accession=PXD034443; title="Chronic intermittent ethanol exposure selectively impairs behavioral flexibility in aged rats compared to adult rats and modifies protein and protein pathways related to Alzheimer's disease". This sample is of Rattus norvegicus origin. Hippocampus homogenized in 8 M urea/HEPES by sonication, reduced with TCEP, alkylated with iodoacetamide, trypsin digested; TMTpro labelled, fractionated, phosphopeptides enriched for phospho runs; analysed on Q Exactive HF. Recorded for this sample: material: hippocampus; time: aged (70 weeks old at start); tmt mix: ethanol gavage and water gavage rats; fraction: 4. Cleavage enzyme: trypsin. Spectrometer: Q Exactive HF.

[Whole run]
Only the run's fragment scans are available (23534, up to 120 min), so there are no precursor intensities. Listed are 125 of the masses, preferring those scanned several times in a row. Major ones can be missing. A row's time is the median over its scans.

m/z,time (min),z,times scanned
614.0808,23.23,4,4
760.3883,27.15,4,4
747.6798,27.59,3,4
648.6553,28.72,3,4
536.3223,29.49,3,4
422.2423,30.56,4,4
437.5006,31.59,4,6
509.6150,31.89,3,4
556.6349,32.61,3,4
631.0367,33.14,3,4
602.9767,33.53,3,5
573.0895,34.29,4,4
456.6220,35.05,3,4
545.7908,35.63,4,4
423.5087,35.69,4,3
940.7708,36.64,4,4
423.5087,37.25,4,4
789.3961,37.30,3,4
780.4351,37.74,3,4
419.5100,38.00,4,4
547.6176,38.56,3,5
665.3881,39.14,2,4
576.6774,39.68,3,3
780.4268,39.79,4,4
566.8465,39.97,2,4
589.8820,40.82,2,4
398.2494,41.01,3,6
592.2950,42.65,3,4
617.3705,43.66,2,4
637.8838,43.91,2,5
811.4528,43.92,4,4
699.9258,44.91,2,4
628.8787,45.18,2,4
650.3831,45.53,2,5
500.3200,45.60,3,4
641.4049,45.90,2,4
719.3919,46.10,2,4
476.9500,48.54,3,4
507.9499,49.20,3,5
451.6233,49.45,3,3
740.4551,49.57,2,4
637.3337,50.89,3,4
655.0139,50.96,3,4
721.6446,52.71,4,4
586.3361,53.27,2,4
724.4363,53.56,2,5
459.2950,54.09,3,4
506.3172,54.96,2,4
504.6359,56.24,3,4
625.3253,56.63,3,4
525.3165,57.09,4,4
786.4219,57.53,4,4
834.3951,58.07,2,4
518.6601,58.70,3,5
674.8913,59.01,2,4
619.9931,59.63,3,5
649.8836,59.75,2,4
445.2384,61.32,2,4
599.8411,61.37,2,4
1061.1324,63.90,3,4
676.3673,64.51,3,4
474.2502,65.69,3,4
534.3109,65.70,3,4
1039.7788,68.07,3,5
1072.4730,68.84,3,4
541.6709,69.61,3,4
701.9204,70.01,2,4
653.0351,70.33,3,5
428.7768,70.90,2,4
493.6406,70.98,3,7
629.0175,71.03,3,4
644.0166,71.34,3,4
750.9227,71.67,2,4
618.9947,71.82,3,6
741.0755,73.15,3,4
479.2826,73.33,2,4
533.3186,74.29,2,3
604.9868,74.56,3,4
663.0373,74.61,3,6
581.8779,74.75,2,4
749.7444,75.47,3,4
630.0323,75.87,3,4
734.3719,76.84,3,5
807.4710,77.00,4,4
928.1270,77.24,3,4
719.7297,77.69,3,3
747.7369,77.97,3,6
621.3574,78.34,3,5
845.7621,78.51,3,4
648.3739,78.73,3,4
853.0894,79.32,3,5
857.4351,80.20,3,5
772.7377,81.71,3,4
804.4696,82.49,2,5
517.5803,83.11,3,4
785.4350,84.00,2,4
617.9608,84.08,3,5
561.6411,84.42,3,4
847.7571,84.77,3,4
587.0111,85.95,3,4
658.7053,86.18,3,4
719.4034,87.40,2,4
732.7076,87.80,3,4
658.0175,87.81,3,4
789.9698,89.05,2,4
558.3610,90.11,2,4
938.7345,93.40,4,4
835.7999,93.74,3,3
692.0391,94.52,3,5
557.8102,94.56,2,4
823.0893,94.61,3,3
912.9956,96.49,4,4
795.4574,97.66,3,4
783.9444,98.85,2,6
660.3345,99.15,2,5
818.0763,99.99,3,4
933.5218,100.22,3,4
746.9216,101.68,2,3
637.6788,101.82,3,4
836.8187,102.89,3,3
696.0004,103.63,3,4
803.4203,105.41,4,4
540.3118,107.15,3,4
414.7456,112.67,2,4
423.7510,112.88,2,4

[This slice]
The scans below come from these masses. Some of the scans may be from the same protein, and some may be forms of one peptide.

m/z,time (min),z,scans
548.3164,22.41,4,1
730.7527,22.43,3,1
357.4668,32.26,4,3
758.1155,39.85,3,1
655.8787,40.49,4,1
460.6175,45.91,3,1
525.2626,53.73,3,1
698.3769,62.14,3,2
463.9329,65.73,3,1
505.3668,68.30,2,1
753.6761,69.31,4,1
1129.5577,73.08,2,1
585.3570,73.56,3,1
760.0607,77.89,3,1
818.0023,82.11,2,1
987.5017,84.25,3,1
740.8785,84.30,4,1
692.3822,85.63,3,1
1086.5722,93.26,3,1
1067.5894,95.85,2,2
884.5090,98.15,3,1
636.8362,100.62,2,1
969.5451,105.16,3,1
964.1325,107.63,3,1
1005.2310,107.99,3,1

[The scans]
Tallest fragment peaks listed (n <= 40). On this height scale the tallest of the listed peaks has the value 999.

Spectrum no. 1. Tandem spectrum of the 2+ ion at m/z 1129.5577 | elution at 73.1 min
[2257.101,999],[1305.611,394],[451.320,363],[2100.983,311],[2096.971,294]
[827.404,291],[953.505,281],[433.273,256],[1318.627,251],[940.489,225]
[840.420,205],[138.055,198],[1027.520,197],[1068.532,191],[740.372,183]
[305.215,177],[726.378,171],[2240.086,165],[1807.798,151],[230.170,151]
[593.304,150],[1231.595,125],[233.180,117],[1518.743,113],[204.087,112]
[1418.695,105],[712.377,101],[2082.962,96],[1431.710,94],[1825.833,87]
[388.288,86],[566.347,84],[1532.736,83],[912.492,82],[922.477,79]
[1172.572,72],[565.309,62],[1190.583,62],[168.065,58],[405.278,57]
Top hit: (+304.21)-QC(+57.02)FSLSYDLNC(+57.02)DK(+304.21) (confidence 99%)
Protein: Mitofusin-2 (Mfn2, Q8R500)
Fragment ions: 305.22 [cleaved tag], 405.28 [a1+], 433.27 [b1+], 451.32 [y1+], 565.31 [a2+], 566.35 [y2+], 593.30 [b2+], 712.38 [a3+], 726.38 [y3+], 740.37 [b3+], 827.40 [b4+], 840.42 [y4+], 912.49 [a5+], 922.48 [b5-H2O+], 940.49 [b5+], 953.51 [y5+], 1027.52 [b6+], 1068.53 [y6+], 1172.57 [b7-H2O+], 1190.58 [b7+], 1231.60 [y7+], 1305.61 [b8+], 1318.63 [y8+], 1418.70 [b9+], 1431.71 [y9+], 1518.74 [y10+], 1532.74 [b10+], 1807.80 [b12+], 1825.83 [y12+]

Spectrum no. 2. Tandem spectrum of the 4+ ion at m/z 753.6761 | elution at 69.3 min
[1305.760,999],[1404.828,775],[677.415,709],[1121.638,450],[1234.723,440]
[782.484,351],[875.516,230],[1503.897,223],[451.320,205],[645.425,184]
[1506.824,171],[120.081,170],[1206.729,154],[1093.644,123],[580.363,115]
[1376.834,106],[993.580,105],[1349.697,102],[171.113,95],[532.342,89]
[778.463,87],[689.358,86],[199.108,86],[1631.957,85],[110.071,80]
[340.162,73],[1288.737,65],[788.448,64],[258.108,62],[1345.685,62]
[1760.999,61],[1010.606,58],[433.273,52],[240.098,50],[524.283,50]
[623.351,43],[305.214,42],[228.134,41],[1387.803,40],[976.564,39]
Top hit: (+304.21)-QVIHPNQIAVVQEQFTPTPEK(+304.21) (confidence 99%)
Protein: Citramalyl-CoA lyase, mitochondrial (Clybl, Q5I0K3)
Fragment ions: 110.07 [immonium H], 120.08 [immonium F], 171.11 [internal AV], 199.11 [internal TP], 228.13 [internal VQ], 240.10 [internal QE-H2O], 258.11 [internal QE], 305.21 [cleaved tag], 340.16 [internal PNQ], 433.27 [b1+], 451.32 [y1+], 524.28 [internal PNQIA], 532.34 [b2+], 580.36 [y2+], 623.35 [internal PNQIAV], 645.43 [b3+], 677.42 [y3+], 778.46 [y4+], 782.48 [b4+], 875.52 [y5+], 976.56 [y6+], 993.58 [b6+], 1093.64 [a7+], 1121.64 [b7+], 1206.73 [a8+], 1234.72 [b8+], 1288.74 [b9-NH3+], 1305.76 [b9+], 1376.83 [a10+], 1387.80 [b10-NH3+], 1404.83 [b10+], 1503.90 [b11+], 1631.96 [b12+], 1761.00 [b13+]

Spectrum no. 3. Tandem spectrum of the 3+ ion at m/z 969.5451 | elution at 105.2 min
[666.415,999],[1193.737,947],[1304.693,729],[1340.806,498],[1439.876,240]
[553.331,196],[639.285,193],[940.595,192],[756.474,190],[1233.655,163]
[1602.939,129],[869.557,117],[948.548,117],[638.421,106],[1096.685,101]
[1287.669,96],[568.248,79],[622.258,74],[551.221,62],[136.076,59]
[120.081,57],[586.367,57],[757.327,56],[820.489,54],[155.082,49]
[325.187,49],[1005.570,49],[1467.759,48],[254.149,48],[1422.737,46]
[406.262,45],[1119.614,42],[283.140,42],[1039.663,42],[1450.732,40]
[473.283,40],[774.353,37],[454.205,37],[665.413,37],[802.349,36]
Top hit: (+304.21)-TFIPGQGNNAYVFPGVALGIIAGGIR (confidence 99%)
Protein: Malic enzyme (Me3, A0A0G2K4C6)
Fragment ions: 120.08 [immonium F], 136.08 [immonium Y], 155.08 [internal PG], 254.15 [internal PGV], 283.14 [internal PGQ], 325.19 [internal PGVA], 406.26 [b1+], 454.21 [internal PGQGN], 473.28 [y5+], 553.33 [b2+], 568.25 [internal PGQGNN], 586.37 [y6+], 638.42 [a3+], 666.42 [b3+], 756.47 [y8+], 820.49 [b5+], 869.56 [y9+], 940.60 [y10+], 948.55 [b6+], 1005.57 [b7+], 1039.66 [y11+], 1096.69 [y12+], 1119.61 [b8+], 1193.74 [y13+], 1233.66 [b9+], 1287.67 [b10-NH3+], 1304.69 [b10+], 1340.81 [y14+], 1439.88 [y15+], 1450.73 [b11-NH3+], 1467.76 [b11+], 1602.94 [y16+]

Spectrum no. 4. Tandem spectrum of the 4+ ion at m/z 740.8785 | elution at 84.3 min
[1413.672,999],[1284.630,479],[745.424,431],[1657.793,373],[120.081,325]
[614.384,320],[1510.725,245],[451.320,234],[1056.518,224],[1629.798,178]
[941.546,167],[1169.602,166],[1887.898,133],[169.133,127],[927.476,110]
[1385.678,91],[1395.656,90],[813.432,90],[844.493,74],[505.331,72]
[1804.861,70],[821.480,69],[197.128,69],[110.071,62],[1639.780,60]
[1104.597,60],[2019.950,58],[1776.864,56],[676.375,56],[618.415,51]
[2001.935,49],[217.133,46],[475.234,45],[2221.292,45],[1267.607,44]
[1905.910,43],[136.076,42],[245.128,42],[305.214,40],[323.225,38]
Top hit: (+304.21)-QWGHNELDEPFFTNPVMYK(+304.21) (confidence 99%)
Protein: 2-oxoadipate dehydrogenase complex component E1 (Dhtkd1, Q4KLP0)
Fragment ions: 110.07 [immonium H], 120.08 [immonium F], 136.08 [immonium Y], 169.13 [internal PV-CO], 197.13 [internal PV], 217.13 [internal PF-CO], 245.13 [internal PF], 305.21 [cleaved tag], 451.32 [y1+], 614.38 [y2+], 676.38 [b3+], 745.42 [y3+], 813.43 [b4+], 844.49 [y4+], 927.48 [b5+], 941.55 [y5+], 1056.52 [b6+], 1169.60 [b7+], 1267.61 [b8-NH3+], 1284.63 [b8+], 1385.68 [a9+], 1395.66 [b9-H2O+], 1413.67 [b9+], 1510.73 [b10+], 1629.80 [a11+], 1639.78 [b11-H2O+], 1657.79 [b11+], 1776.86 [a12+], 1804.86 [b12+], 1887.90 [b13-H2O+], 1905.91 [b13+], 2001.94 [b14-H2O+], 2019.95 [b14+]

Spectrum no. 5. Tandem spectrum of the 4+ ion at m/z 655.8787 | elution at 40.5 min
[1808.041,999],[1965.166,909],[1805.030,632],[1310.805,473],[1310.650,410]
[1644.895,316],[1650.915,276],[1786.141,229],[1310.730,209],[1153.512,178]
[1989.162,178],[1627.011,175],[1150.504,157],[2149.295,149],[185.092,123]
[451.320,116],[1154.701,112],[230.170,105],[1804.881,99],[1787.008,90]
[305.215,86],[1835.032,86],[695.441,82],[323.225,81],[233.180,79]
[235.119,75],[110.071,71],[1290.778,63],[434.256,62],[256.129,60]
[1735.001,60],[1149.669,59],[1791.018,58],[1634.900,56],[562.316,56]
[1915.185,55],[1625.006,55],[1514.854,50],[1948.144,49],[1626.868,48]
Top hit: (+42.01)-AAASEPHEPEK(+304.21)K(+304.21)PFK(+304.21) (confidence 90%)
Protein: Cytochrome c oxidase assembly protein COX20, mitochondrial (Cox20, A0ABK0KZQ7)
Fragment ions: 110.07 [immonium H], 185.09 [b2+], 256.13 [b3+], 305.22 [cleaved tag], 451.32 [y1+], 695.44 [y3+], 1786.14 [y7+], 1915.19 [y8+], 2149.30 [y10+]

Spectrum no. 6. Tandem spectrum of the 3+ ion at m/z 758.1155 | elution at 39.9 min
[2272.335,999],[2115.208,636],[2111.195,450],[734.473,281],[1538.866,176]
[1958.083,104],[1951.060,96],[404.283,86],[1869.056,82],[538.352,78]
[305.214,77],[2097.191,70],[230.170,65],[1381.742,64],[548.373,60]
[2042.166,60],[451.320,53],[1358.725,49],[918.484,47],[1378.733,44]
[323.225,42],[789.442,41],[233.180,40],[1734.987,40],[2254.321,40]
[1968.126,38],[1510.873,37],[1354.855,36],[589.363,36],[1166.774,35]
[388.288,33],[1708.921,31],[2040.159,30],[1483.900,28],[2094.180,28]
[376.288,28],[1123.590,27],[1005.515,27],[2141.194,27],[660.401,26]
Top hit: (+304.21)-VGQAEESTK(+304.21)PVSK(+304.21) (confidence 99%)
Protein: Nucleoporin 214 (Nup214, D4ACK1)
Fragment ions: 305.21 [cleaved tag], 376.29 [a1+], 404.28 [b1+], 451.32 [y1+], 538.35 [y2+], 589.36 [b3+], 660.40 [b4+], 734.47 [y4+], 789.44 [b5+], 918.48 [b6+], 1005.52 [b7+], 1166.77 [y5+], 1354.86 [y7+], 1483.90 [y8+], 1510.87 [a9+], 1538.87 [b9+], 1734.99 [b11+], 1869.06 [y12+], 2272.34 [precursor+]

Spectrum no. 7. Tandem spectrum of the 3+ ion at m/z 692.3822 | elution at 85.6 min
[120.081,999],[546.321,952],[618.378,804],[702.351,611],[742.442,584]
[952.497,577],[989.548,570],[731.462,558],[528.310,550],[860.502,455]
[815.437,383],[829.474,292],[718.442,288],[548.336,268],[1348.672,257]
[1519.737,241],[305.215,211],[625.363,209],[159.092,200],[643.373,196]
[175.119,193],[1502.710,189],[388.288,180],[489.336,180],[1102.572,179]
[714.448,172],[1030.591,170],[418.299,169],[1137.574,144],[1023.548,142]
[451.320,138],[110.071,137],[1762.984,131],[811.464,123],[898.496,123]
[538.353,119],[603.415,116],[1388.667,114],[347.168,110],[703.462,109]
Top hit: (+304.21)-GPSPVSSEGIK(+304.21)DFF (confidence 99%)
Protein: Solute carrier family 12 member 5 (Slc12a5, Q63633)
Fragment ions: 120.08 [immonium F], 305.22 [cleaved tag], 528.31 [b3-H2O+], 546.32 [b3+], 603.42 [internal GIK(+304.21)], 625.36 [b4-H2O+], 643.37 [b4+], 714.45 [a5+], 718.44 [internal GIK(+304.21)D], 742.44 [b5+], 811.46 [b6-H2O+], 829.47 [b6+], 898.50 [b7-H2O+], 1030.59 [y6+], 1102.57 [b9+], 1762.98 [b12+]

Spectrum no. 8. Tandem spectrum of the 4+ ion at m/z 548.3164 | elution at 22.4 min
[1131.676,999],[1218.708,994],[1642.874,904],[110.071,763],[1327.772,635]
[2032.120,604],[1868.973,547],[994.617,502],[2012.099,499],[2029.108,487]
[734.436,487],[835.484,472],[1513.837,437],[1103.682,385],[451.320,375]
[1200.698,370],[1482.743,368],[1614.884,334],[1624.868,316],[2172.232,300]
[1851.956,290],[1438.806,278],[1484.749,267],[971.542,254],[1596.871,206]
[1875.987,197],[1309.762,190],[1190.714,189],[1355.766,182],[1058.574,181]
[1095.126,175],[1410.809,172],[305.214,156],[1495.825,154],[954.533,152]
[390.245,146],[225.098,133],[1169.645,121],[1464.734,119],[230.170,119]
Top hit: (+304.21)-QK(+304.21)EHSHTGEPK(+304.21) (confidence 99%)
Protein: TBC1 domain family member 1 (Tbc1d1, A0A8I5ZMX5)
Fragment ions: 110.07 [immonium H], 225.10 [internal HS], 305.21 [cleaved tag], 451.32 [y1+], 734.44 [y4+], 835.48 [y5+], 954.53 [y6-H2O+], 994.62 [b3+], 1103.68 [a4+], 1131.68 [b4+], 1190.71 [a5+], 1200.70 [b5-H2O+], 1218.71 [b5+], 1327.77 [a6+], 1355.77 [b6+], 1438.81 [b7-H2O+], 1495.83 [b8-H2O+], 1513.84 [b8+], 1614.88 [a9+], 1624.87 [b9-H2O+], 1642.87 [b9+]

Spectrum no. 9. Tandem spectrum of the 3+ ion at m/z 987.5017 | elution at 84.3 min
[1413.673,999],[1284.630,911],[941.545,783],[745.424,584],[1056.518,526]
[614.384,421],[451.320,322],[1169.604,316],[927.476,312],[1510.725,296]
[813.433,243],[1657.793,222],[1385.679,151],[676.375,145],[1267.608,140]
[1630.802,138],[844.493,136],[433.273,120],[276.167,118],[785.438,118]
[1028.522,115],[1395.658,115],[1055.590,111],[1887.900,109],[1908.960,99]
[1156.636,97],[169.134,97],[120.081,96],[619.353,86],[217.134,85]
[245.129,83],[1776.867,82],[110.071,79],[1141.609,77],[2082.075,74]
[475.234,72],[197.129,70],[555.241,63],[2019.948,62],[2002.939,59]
Same neutral mass as scan 4, at another charge and at about the same time. The peaks in common include that scan's b10+, b11+, b14+, y1+, y2+, y3+, y4+ and y5+.
Top hit: (+304.21)-QWGHNELDEPFFTNPVMYK(+304.21) (confidence 99%)
Protein: 2-oxoadipate dehydrogenase complex component E1 (Dhtkd1, Q4KLP0)
Fragment ions: 110.07 [immonium H], 120.08 [immonium F], 169.13 [internal PV-CO], 197.13 [internal PV], 217.13 [internal PF-CO], 245.13 [internal PF], 433.27 [b1+], 451.32 [y1+], 614.38 [y2+], 619.35 [b2+], 676.38 [b3+], 745.42 [y3+], 785.44 [a4+], 813.43 [b4+], 844.49 [y4+], 927.48 [b5+], 941.55 [y5+], 1028.52 [a6+], 1055.59 [y6+], 1056.52 [b6+], 1141.61 [a7+], 1156.64 [y7+], 1169.60 [b7+], 1267.61 [b8-NH3+], 1284.63 [b8+], 1385.68 [a9+], 1395.66 [b9-H2O+], 1413.67 [b9+], 1510.73 [b10+], 1657.79 [b11+], 1887.90 [b13-H2O+], 2002.94 [b14-NH3+], 2019.95 [b14+]

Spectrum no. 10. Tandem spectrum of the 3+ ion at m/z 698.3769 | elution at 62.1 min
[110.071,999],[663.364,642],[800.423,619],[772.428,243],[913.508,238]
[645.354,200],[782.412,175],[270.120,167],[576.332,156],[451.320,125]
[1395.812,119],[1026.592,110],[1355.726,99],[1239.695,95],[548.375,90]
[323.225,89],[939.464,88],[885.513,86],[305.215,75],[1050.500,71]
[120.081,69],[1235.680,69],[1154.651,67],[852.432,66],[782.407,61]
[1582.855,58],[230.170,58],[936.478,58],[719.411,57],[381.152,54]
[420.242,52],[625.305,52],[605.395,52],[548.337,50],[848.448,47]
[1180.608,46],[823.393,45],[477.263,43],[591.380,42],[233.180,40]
Top hit: (+304.21)-DGVSHLIQSGGLGGLQHN (confidence 99%)
Protein: Solute carrier family 12 member 5 (Slc12a5, Q63633)
Fragment ions: 110.07 [immonium H], 270.12 [y2+], 305.22 [cleaved tag], 381.15 [y3-NH3+], 420.24 [b1+], 477.26 [b2+], 548.34 [a3+], 576.33 [b3+], 625.31 [y6+], 645.35 [b4-H2O+], 663.36 [b4+], 772.43 [a5+], 782.41 [b5-H2O+], 800.42 [b5+], 852.43 [y9+], 885.51 [a6+], 913.51 [b6+], 939.46 [y10+], 1026.59 [b7+], 1050.50 [y11-NH3+], 1154.65 [b8+], 1180.61 [y12+], 1355.73 [b11+], 1582.86 [b14+]

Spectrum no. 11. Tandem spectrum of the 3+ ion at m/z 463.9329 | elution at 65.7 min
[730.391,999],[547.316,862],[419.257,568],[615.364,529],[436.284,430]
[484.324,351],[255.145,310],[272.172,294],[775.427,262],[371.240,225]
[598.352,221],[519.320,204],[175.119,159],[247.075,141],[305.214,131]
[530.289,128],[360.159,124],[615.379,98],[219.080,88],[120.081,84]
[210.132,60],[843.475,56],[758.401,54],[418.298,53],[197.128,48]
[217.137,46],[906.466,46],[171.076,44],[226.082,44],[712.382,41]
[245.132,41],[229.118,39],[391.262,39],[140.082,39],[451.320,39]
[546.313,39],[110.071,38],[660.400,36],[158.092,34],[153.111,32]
Top hit: (+304.21)-NQIDMLVPR (confidence 99%)
Protein: Mitofusin-2 (Mfn2, Q8R500)
Fragment ions: 158.09 [y1-NH3+], 175.12 [y1+], 197.13 [internal VP], 217.14 [internal ML-CO], 219.08 [internal DM-CO], 229.12 [internal ID], 245.13 [internal ML], 247.08 [internal DM], 255.15 [y2-NH3+], 272.17 [y2+], 305.21 [cleaved tag], 360.16 [internal IDM], 371.24 [y3+], 391.26 [a1+], 419.26 [b1+], 484.32 [y4+], 519.32 [a2+], 530.29 [b2-NH3+], 547.32 [b2+], 615.36 [y5+], 660.40 [b3+], 712.38 [y6-H2O+], 730.39 [y6+], 758.40 [b4-NH3+], 775.43 [b4+], 843.48 [y7+], 906.47 [b5+]

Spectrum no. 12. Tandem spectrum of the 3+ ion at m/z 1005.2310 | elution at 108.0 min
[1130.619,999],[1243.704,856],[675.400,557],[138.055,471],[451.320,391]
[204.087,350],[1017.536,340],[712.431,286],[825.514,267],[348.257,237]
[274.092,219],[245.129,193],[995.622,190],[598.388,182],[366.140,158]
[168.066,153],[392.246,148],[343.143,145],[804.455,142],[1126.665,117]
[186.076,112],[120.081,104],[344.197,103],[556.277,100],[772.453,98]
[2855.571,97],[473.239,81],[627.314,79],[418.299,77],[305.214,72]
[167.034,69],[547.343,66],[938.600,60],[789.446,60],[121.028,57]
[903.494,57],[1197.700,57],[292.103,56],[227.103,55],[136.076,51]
Top hit: (+304.21)-LEQPMNLIPFVETAMGLLNFK(+304.21) (confidence 99%)
Protein: Citramalyl-CoA lyase, mitochondrial (Clybl, Q5I0K3)
Fragment ions: 120.08 [immonium F], 245.13 [internal PF], 305.21 [cleaved tag], 343.14 [internal PMN], 344.20 [internal PFV], 418.30 [b1+], 451.32 [y1+], 473.24 [internal PFVE], 547.34 [b2+], 598.39 [y2+], 675.40 [b3+], 712.43 [y3+], 772.45 [b4+], 825.51 [y4+], 903.49 [b5+], 938.60 [y5+], 995.62 [y6+], 1017.54 [b6+], 1126.67 [y7+], 1130.62 [b7+], 1197.70 [y8+], 1243.70 [b8+]

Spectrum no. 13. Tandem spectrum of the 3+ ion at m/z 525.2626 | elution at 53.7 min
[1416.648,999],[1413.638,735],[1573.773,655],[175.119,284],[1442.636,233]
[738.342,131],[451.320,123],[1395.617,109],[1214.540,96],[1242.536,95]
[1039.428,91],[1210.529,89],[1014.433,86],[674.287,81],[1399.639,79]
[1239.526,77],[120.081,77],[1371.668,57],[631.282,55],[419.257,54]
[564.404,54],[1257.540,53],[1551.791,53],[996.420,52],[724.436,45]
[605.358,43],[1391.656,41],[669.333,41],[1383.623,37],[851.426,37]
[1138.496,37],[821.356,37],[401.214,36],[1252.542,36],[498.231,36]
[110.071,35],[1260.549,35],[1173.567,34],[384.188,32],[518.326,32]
Top hit: unidentified

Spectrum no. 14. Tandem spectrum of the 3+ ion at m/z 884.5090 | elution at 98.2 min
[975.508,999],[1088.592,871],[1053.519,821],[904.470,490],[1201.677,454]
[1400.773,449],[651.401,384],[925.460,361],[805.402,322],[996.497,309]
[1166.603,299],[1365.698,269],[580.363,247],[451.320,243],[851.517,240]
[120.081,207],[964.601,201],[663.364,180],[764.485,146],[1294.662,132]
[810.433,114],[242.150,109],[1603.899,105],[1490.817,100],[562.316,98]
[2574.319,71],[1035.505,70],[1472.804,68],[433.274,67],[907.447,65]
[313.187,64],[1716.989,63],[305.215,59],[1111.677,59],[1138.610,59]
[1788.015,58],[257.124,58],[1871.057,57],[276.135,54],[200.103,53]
Top hit: (+304.21)-NEEQVAIIQASTVLSLAEK(+304.21) (confidence 99%)
Protein: Janus kinase and microtubule interacting protein 2 (Jakmip2, A0A0G2JT21)
Fragment ions: 200.10 [internal QA], 242.15 [internal IQ], 305.22 [cleaved tag], 313.19 [internal IQA], 451.32 [y1+], 580.36 [y2+], 651.40 [y3+], 764.49 [y4+], 805.40 [b4+], 851.52 [y5+], 904.47 [b5+], 964.60 [y6+], 975.51 [b6+], 1088.59 [b7+], 1201.68 [b8+], 1400.77 [b10+]
Likely co-fragmented peptide: (+304.21)-YPNK(+304.21)YESIIATLC(+57.02)ENLDSLDEPDAR, 4+, precursor 884.45. Ions: 1111.68 [b4+], 1490.82 [b7+], 1603.90 [b8+], 1716.99 [b9+], 1788.02 [b10+]

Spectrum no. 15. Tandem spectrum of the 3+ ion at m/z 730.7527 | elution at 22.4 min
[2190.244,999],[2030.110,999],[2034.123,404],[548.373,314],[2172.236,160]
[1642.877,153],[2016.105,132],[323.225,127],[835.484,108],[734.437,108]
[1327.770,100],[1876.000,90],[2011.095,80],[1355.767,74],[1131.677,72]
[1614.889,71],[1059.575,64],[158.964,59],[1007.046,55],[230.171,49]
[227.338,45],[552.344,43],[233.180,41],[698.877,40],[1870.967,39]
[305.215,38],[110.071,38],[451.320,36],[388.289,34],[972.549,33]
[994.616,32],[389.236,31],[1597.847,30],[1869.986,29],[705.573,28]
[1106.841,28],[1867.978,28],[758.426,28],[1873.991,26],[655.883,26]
The same neutral mass as scan 8, in a different charge state and at about the same time. The peaks in common include that scan's b3+, b4+, b6+, b9+, y1+, y4+ and y5+.
Top hit: (+304.21)-QK(+304.21)EHSHTGEPK(+304.21) (confidence 99%)
Protein: TBC1 domain family member 1 (Tbc1d1, A0A8I5ZMX5)
Fragment ions: 110.07 [immonium H], 305.22 [cleaved tag], 451.32 [y1+], 548.37 [y2+], 734.44 [y4+], 835.48 [y5+], 972.55 [y6+], 994.62 [b3+], 1059.58 [y7+], 1131.68 [b4+], 1327.77 [a6+], 1355.77 [b6+], 1614.89 [a9+], 1642.88 [b9+], 2190.24 [precursor+]

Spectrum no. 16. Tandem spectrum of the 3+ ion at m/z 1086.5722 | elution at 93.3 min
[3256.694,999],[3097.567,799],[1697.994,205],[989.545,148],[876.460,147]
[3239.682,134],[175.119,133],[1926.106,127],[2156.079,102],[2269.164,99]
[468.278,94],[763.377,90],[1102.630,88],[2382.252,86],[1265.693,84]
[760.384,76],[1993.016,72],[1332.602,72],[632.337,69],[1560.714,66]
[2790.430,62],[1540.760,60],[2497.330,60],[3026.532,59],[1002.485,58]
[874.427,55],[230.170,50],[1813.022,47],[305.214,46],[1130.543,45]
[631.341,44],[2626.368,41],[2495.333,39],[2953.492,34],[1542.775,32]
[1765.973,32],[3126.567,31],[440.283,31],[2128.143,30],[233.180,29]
Top hit: (+304.21)-YYENQQSDLDK(+304.21)YIILMTLQDR (confidence 99%)
Protein: Malic enzyme (Me3, A0A0G2K4C6)
Fragment ions: 175.12 [y1+], 305.21 [cleaved tag], 440.28 [a1+], 468.28 [b1+], 631.34 [b2+], 632.34 [y5+], 760.38 [b3+], 763.38 [y6+], 874.43 [b4+], 876.46 [y7+], 989.55 [y8+], 1002.49 [b5+], 1102.63 [y9+], 1130.54 [b6+], 1265.69 [y10+], 1332.60 [b8+], 1560.71 [b10+], 1697.99 [y11+], 1813.02 [y12+], 1926.11 [y13+], 1993.02 [b11+], 2156.08 [b12+], 2269.16 [b13+], 2382.25 [b14+], 2495.33 [b15+], 2626.37 [b16+], 2790.43 [y20+]

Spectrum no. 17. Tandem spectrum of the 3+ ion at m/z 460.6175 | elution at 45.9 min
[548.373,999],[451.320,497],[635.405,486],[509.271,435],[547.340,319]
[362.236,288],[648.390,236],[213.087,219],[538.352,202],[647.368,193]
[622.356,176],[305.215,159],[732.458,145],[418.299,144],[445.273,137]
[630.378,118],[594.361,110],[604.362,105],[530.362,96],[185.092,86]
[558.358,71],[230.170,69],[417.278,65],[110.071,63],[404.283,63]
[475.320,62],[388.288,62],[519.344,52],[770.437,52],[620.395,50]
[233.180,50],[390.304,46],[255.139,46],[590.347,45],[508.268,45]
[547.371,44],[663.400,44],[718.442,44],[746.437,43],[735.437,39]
Top hit: (+304.21)-LETPPSK(+304.21) (confidence 99%)
Protein: Nucleoporin 214 (Nup214, D4ACK1)
Fragment ions: 305.22 [cleaved tag], 390.30 [a1+], 418.30 [b1+], 451.32 [y1+], 519.34 [a2+], 538.35 [y2+], 547.34 [b2+], 620.40 [a3+], 630.38 [b3-H2O+], 635.41 [y3+], 648.39 [b3+], 732.46 [y4+]

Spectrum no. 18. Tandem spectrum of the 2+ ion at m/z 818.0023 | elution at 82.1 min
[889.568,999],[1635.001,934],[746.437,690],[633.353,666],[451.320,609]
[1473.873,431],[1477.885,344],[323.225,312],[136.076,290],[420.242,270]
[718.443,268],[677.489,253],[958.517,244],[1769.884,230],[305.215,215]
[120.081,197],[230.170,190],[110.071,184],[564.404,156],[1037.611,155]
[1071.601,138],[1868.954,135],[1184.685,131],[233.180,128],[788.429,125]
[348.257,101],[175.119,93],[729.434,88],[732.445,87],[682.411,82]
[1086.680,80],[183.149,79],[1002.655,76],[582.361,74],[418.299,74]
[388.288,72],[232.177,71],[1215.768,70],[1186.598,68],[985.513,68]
Top hit: (+304.21)-DVNIPDLIK(+304.21) (confidence 99%)
Protein: Janus kinase and microtubule interacting protein 2 (Jakmip2, A0A0G2JT21)
Fragment ions: 305.22 [cleaved tag], 420.24 [b1+], 451.32 [y1+], 564.40 [y2+], 633.35 [b3+], 677.49 [y3+], 718.44 [a4+], 746.44 [b4+], 889.57 [y5+], 958.52 [b6+], 1002.66 [y6+], 1071.60 [b7+], 1184.69 [b8+], 1215.77 [y8+], 1635.00 [precursor+]

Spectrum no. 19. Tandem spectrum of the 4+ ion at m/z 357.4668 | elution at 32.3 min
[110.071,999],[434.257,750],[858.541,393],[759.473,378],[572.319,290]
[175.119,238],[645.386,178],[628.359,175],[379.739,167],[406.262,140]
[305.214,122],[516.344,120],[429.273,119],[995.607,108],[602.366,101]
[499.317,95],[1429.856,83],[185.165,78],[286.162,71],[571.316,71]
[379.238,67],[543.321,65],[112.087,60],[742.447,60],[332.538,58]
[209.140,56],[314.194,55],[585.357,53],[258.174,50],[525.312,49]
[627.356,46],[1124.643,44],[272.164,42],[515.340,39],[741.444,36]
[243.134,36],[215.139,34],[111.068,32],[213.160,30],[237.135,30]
Top hit: (+304.21)-EHVIEALRR (confidence 99%)
Protein: Large ribosomal subunit protein uL16 (Rpl10, Q6PDV7)
Fragment ions: 110.07 [immonium H], 112.09 [immonium R-NH3], 175.12 [y1+], 185.17 [internal VI-CO], 209.14 [internal HV-CO], 213.16 [internal VI], 215.14 [internal IE-CO], 237.14 [internal HV], 243.13 [internal IE], 258.17 [y4++], 286.16 [b2++], 305.21 [cleaved tag], 314.19 [y2-NH3+], 379.24 [y6++], 406.26 [a1+], 434.26 [b1+], 515.34 [y4+], 543.32 [a2+], 571.32 [b2+], 627.36 [y5-NH3+]

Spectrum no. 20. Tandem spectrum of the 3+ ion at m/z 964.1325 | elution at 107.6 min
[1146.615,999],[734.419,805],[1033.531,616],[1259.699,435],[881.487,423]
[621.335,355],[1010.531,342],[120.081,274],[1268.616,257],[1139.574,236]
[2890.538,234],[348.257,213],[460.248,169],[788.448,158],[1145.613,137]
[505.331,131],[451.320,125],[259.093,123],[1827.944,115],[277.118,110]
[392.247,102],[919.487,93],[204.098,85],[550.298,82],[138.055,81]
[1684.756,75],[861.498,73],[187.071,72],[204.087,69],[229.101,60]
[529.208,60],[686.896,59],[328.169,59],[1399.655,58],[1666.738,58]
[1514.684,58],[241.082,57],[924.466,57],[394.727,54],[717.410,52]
Top hit: (+304.21)-NMALFEEEMDTSPMVSSLLSGLAN (confidence 90%)
Protein: Solute carrier family 12 member 5 (Slc12a5, Q63633)
Fragment ions: 120.08 [immonium F], 187.07 [y2-NH3+], 204.10 [y2+], 229.10 [internal PM], 241.08 [internal EE-H2O], 259.09 [internal EE], 277.12 [internal FE], 328.17 [internal PMV], 550.30 [b2+], 621.34 [b3+], 734.42 [b4+], 881.49 [b5+], 1010.53 [b6+], 1139.57 [b7+], 1268.62 [b8+], 1399.66 [b9+], 1514.68 [b10+], 1684.76 [b12-H2O+]

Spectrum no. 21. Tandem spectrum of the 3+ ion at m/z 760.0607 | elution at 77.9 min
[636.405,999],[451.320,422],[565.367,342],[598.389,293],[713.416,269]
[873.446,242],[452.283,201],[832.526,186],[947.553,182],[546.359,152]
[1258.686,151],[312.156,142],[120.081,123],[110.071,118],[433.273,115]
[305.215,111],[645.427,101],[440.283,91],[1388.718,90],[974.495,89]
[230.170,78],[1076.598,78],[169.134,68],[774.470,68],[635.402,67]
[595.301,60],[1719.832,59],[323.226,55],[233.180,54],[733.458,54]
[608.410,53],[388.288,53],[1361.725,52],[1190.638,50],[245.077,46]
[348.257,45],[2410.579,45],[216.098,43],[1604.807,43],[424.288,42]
Top hit: (+304.21)-FLAPVDENNTC(+57.02)DFK(+304.21) (confidence 99%)
Protein: TBC1 domain family member 1 (Tbc1d1, A0A8I5ZMX5)
Fragment ions: 120.08 [immonium F], 216.10 [internal NT], 245.08 [internal DE], 305.22 [cleaved tag], 312.16 [internal PVD], 424.29 [a1+], 451.32 [y1+], 452.28 [b1+], 565.37 [b2+], 598.39 [y2+], 608.41 [a3+], 636.41 [b3+], 713.42 [y3+], 733.46 [b4+], 832.53 [b5+], 873.45 [y4+], 947.55 [b6+], 974.50 [y5+], 1076.60 [b7+], 1190.64 [b8+]

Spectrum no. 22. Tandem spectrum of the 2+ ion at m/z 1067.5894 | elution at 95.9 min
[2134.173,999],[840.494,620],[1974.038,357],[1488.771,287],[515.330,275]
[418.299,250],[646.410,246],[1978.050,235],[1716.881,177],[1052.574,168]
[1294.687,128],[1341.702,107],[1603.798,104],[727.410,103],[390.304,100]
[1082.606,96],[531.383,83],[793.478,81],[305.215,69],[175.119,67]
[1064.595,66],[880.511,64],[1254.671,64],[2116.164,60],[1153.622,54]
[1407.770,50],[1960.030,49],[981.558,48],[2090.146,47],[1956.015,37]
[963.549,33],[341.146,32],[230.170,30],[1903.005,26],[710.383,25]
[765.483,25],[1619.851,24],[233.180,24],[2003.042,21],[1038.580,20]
Top hit: (+304.21)-ILDFSTTPDLPDQVLR (confidence 99%)
Protein: Rap guanine nucleotide exchange factor 2 (Rapgef2, F1M386)
Fragment ions: 175.12 [y1+], 305.22 [cleaved tag], 341.15 [internal PDQ], 390.30 [a1+], 418.30 [b1+], 515.33 [y4+], 531.38 [b2+], 646.41 [b3+], 710.38 [y6-NH3+], 727.41 [y6+], 765.48 [a4+], 793.48 [b4+], 840.49 [y7+], 880.51 [b5+], 963.55 [b6-H2O+], 981.56 [b6+], 1052.57 [y9+], 1064.60 [b7-H2O+], 1082.61 [b7+], 1153.62 [y10+], 1254.67 [y11+], 1294.69 [b9+], 1341.70 [y12+], 1407.77 [b10+], 1488.77 [y13+], 1603.80 [y14+], 1619.85 [b12+], 1716.88 [y15+], 2134.17 [precursor+]

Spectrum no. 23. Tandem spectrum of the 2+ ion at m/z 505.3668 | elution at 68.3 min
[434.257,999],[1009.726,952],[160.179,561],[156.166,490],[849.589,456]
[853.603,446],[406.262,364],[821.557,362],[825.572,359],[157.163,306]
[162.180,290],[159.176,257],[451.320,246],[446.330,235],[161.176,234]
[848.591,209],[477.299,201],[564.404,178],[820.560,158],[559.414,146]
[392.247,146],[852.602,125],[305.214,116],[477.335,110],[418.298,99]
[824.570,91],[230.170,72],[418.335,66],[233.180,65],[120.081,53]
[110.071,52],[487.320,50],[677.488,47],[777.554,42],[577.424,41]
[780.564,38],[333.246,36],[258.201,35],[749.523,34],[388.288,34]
Top hit: unassigned

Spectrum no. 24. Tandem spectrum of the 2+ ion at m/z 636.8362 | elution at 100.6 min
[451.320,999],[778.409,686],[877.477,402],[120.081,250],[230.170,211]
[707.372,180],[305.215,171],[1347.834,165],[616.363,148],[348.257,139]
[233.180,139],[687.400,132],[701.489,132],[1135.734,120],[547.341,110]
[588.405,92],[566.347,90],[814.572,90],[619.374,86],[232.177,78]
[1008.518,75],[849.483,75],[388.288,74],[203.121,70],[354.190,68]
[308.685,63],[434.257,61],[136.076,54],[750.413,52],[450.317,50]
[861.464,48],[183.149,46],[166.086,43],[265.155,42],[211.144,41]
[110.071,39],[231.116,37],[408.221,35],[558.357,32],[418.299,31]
Top hit: (+304.21)-ELC(+57.02)AVMVF (confidence 99%)
Protein: Rap guanine nucleotide exchange factor 2 (Rapgef2, F1M386)
Fragment ions: 120.08 [immonium F], 166.09 [y1+], 265.16 [y2+], 305.22 [cleaved tag], 434.26 [b1+], 547.34 [b2+], 707.37 [b3+], 750.41 [a4+], 778.41 [b4+], 849.48 [a5+], 877.48 [b5+], 1008.52 [b6+]

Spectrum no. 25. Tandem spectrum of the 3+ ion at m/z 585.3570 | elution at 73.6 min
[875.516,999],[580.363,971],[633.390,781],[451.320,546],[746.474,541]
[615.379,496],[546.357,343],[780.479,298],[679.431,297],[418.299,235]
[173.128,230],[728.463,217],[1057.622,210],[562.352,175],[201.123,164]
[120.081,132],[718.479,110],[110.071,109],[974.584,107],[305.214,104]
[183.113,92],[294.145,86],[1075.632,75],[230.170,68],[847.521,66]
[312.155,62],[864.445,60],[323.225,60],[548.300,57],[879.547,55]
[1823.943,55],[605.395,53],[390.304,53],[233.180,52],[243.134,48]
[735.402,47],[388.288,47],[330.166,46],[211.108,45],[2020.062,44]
Top hit: (+304.21)-IQSLEVTVEK(+304.21) (confidence 99%)
Protein: TBC1 domain family member 1 (Tbc1d1, A0A8I5ZMX5)
Fragment ions: 173.13 [internal SL-CO], 183.11 [internal SL-H2O], 201.12 [internal SL], 243.13 [internal LE], 305.21 [cleaved tag], 312.16 [internal SLE-H2O], 330.17 [internal SLE], 390.30 [a1+], 418.30 [b1+], 451.32 [y1+], 546.36 [b2+], 562.35 [y2-H2O+], 580.36 [y2+], 605.40 [a3+], 615.38 [b3-H2O+], 633.39 [b3+], 679.43 [y3+], 718.48 [a4+], 728.46 [b4-H2O+], 746.47 [b4+], 780.48 [y4+], 847.52 [a5+], 875.52 [b5+], 879.55 [y5+], 974.58 [b6+], 1057.62 [b7-H2O+], 1075.63 [b7+]

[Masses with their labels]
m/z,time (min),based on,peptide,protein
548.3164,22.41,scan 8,(+304.21)-QK(+304.21)EHSHTGEPK(+304.21),Tbc1d1
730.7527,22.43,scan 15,(+304.21)-QK(+304.21)EHSHTGEPK(+304.21),Tbc1d1
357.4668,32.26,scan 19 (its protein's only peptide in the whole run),(+304.21)-EHVIEALRR,Rpl10 (rests on one peptide)
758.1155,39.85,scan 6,(+304.21)-VGQAEESTK(+304.21)PVSK(+304.21),Nup214
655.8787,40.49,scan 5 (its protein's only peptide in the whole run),(+42.01)-AAASEPHEPEK(+304.21)K(+304.21)PFK(+304.21),Cox20 (rests on one peptide)
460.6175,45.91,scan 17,(+304.21)-LETPPSK(+304.21),Nup214
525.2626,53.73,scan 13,unknown,-
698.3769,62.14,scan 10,(+304.21)-DGVSHLIQSGGLGGLQHN,Slc12a5
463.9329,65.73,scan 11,(+304.21)-NQIDMLVPR,Mfn2
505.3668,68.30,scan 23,unknown,-
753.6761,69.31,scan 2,(+304.21)-QVIHPNQIAVVQEQFTPTPEK(+304.21),Clybl
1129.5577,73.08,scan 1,(+304.21)-QC(+57.02)FSLSYDLNC(+57.02)DK(+304.21),Mfn2
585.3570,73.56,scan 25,(+304.21)-IQSLEVTVEK(+304.21),Tbc1d1
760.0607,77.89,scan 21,(+304.21)-FLAPVDENNTC(+57.02)DFK(+304.21),Tbc1d1
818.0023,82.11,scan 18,(+304.21)-DVNIPDLIK(+304.21),Jakmip2
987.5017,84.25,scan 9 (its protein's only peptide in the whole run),(+304.21)-QWGHNELDEPFFTNPVMYK(+304.21),Dhtkd1 (rests on one peptide)
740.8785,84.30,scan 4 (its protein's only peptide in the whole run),(+304.21)-QWGHNELDEPFFTNPVMYK(+304.21),Dhtkd1 (rests on one peptide)
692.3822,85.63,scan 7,(+304.21)-GPSPVSSEGIK(+304.21)DFF,Slc12a5
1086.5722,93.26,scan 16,(+304.21)-YYENQQSDLDK(+304.21)YIILMTLQDR,Me3
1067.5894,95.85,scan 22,(+304.21)-ILDFSTTPDLPDQVLR,Rapgef2
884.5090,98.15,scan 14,(+304.21)-NEEQVAIIQASTVLSLAEK(+304.21),Jakmip2
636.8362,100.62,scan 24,(+304.21)-ELC(+57.02)AVMVF,Rapgef2
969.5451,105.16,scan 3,(+304.21)-TFIPGQGNNAYVFPGVALGIIAGGIR,Me3
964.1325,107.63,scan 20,(+304.21)-NMALFEEEMDTSPMVSSLLSGLAN,Slc12a5
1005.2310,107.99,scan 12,(+304.21)-LEQPMNLIPFVETAMGLLNFK(+304.21),Clybl

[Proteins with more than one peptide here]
- Scans 1 and 11: 2 peptides of Mitofusin-2 (Mfn2, Q8R500). These scans cover residues 511-532 of its 757 residues.
- Scans 2 and 12: 2 peptides of Citramalyl-CoA lyase, mitochondrial (Clybl, Q5I0K3). These scans cover residues 158-178 and 268-288 of its 338 residues.
- Scans 3 and 16: 2 peptides of Malic enzyme (Me3, A0A0G2K4C6). These scans cover residues 96-116 and 535-560 of its 658 residues.
- Scans 6 and 17: 2 peptides of Nucleoporin 214 (Nup214, D4ACK1). These scans cover residues 1383-1389 and 1412-1424 of its 2143 residues.
- Scans 7, 10 and 20: 3 peptides of Solute carrier family 12 member 5 (Slc12a5, Q63633). These scans cover residues 67-90, 775-792 and 1043-1056 of its 1139 residues.
- Scans 8, 15, 21 and 25: 3 peptides of TBC1 domain family member 1 (Tbc1d1, A0A8I5ZMX5). These scans cover residues 454-464, 709-722 and 1197-1206 of its 1257 residues.
- Scans 14 and 18: 2 peptides of Janus kinase and microtubule interacting protein 2 (Jakmip2, A0A0G2JT21). These scans cover residues 626-634 and 647-665 of its 857 residues.
- Scans 22 and 24: 2 peptides of Rap guanine nucleotide exchange factor 2 (Rapgef2, F1M386). These scans cover residues 146-153 and 596-611 of its 1496 residues.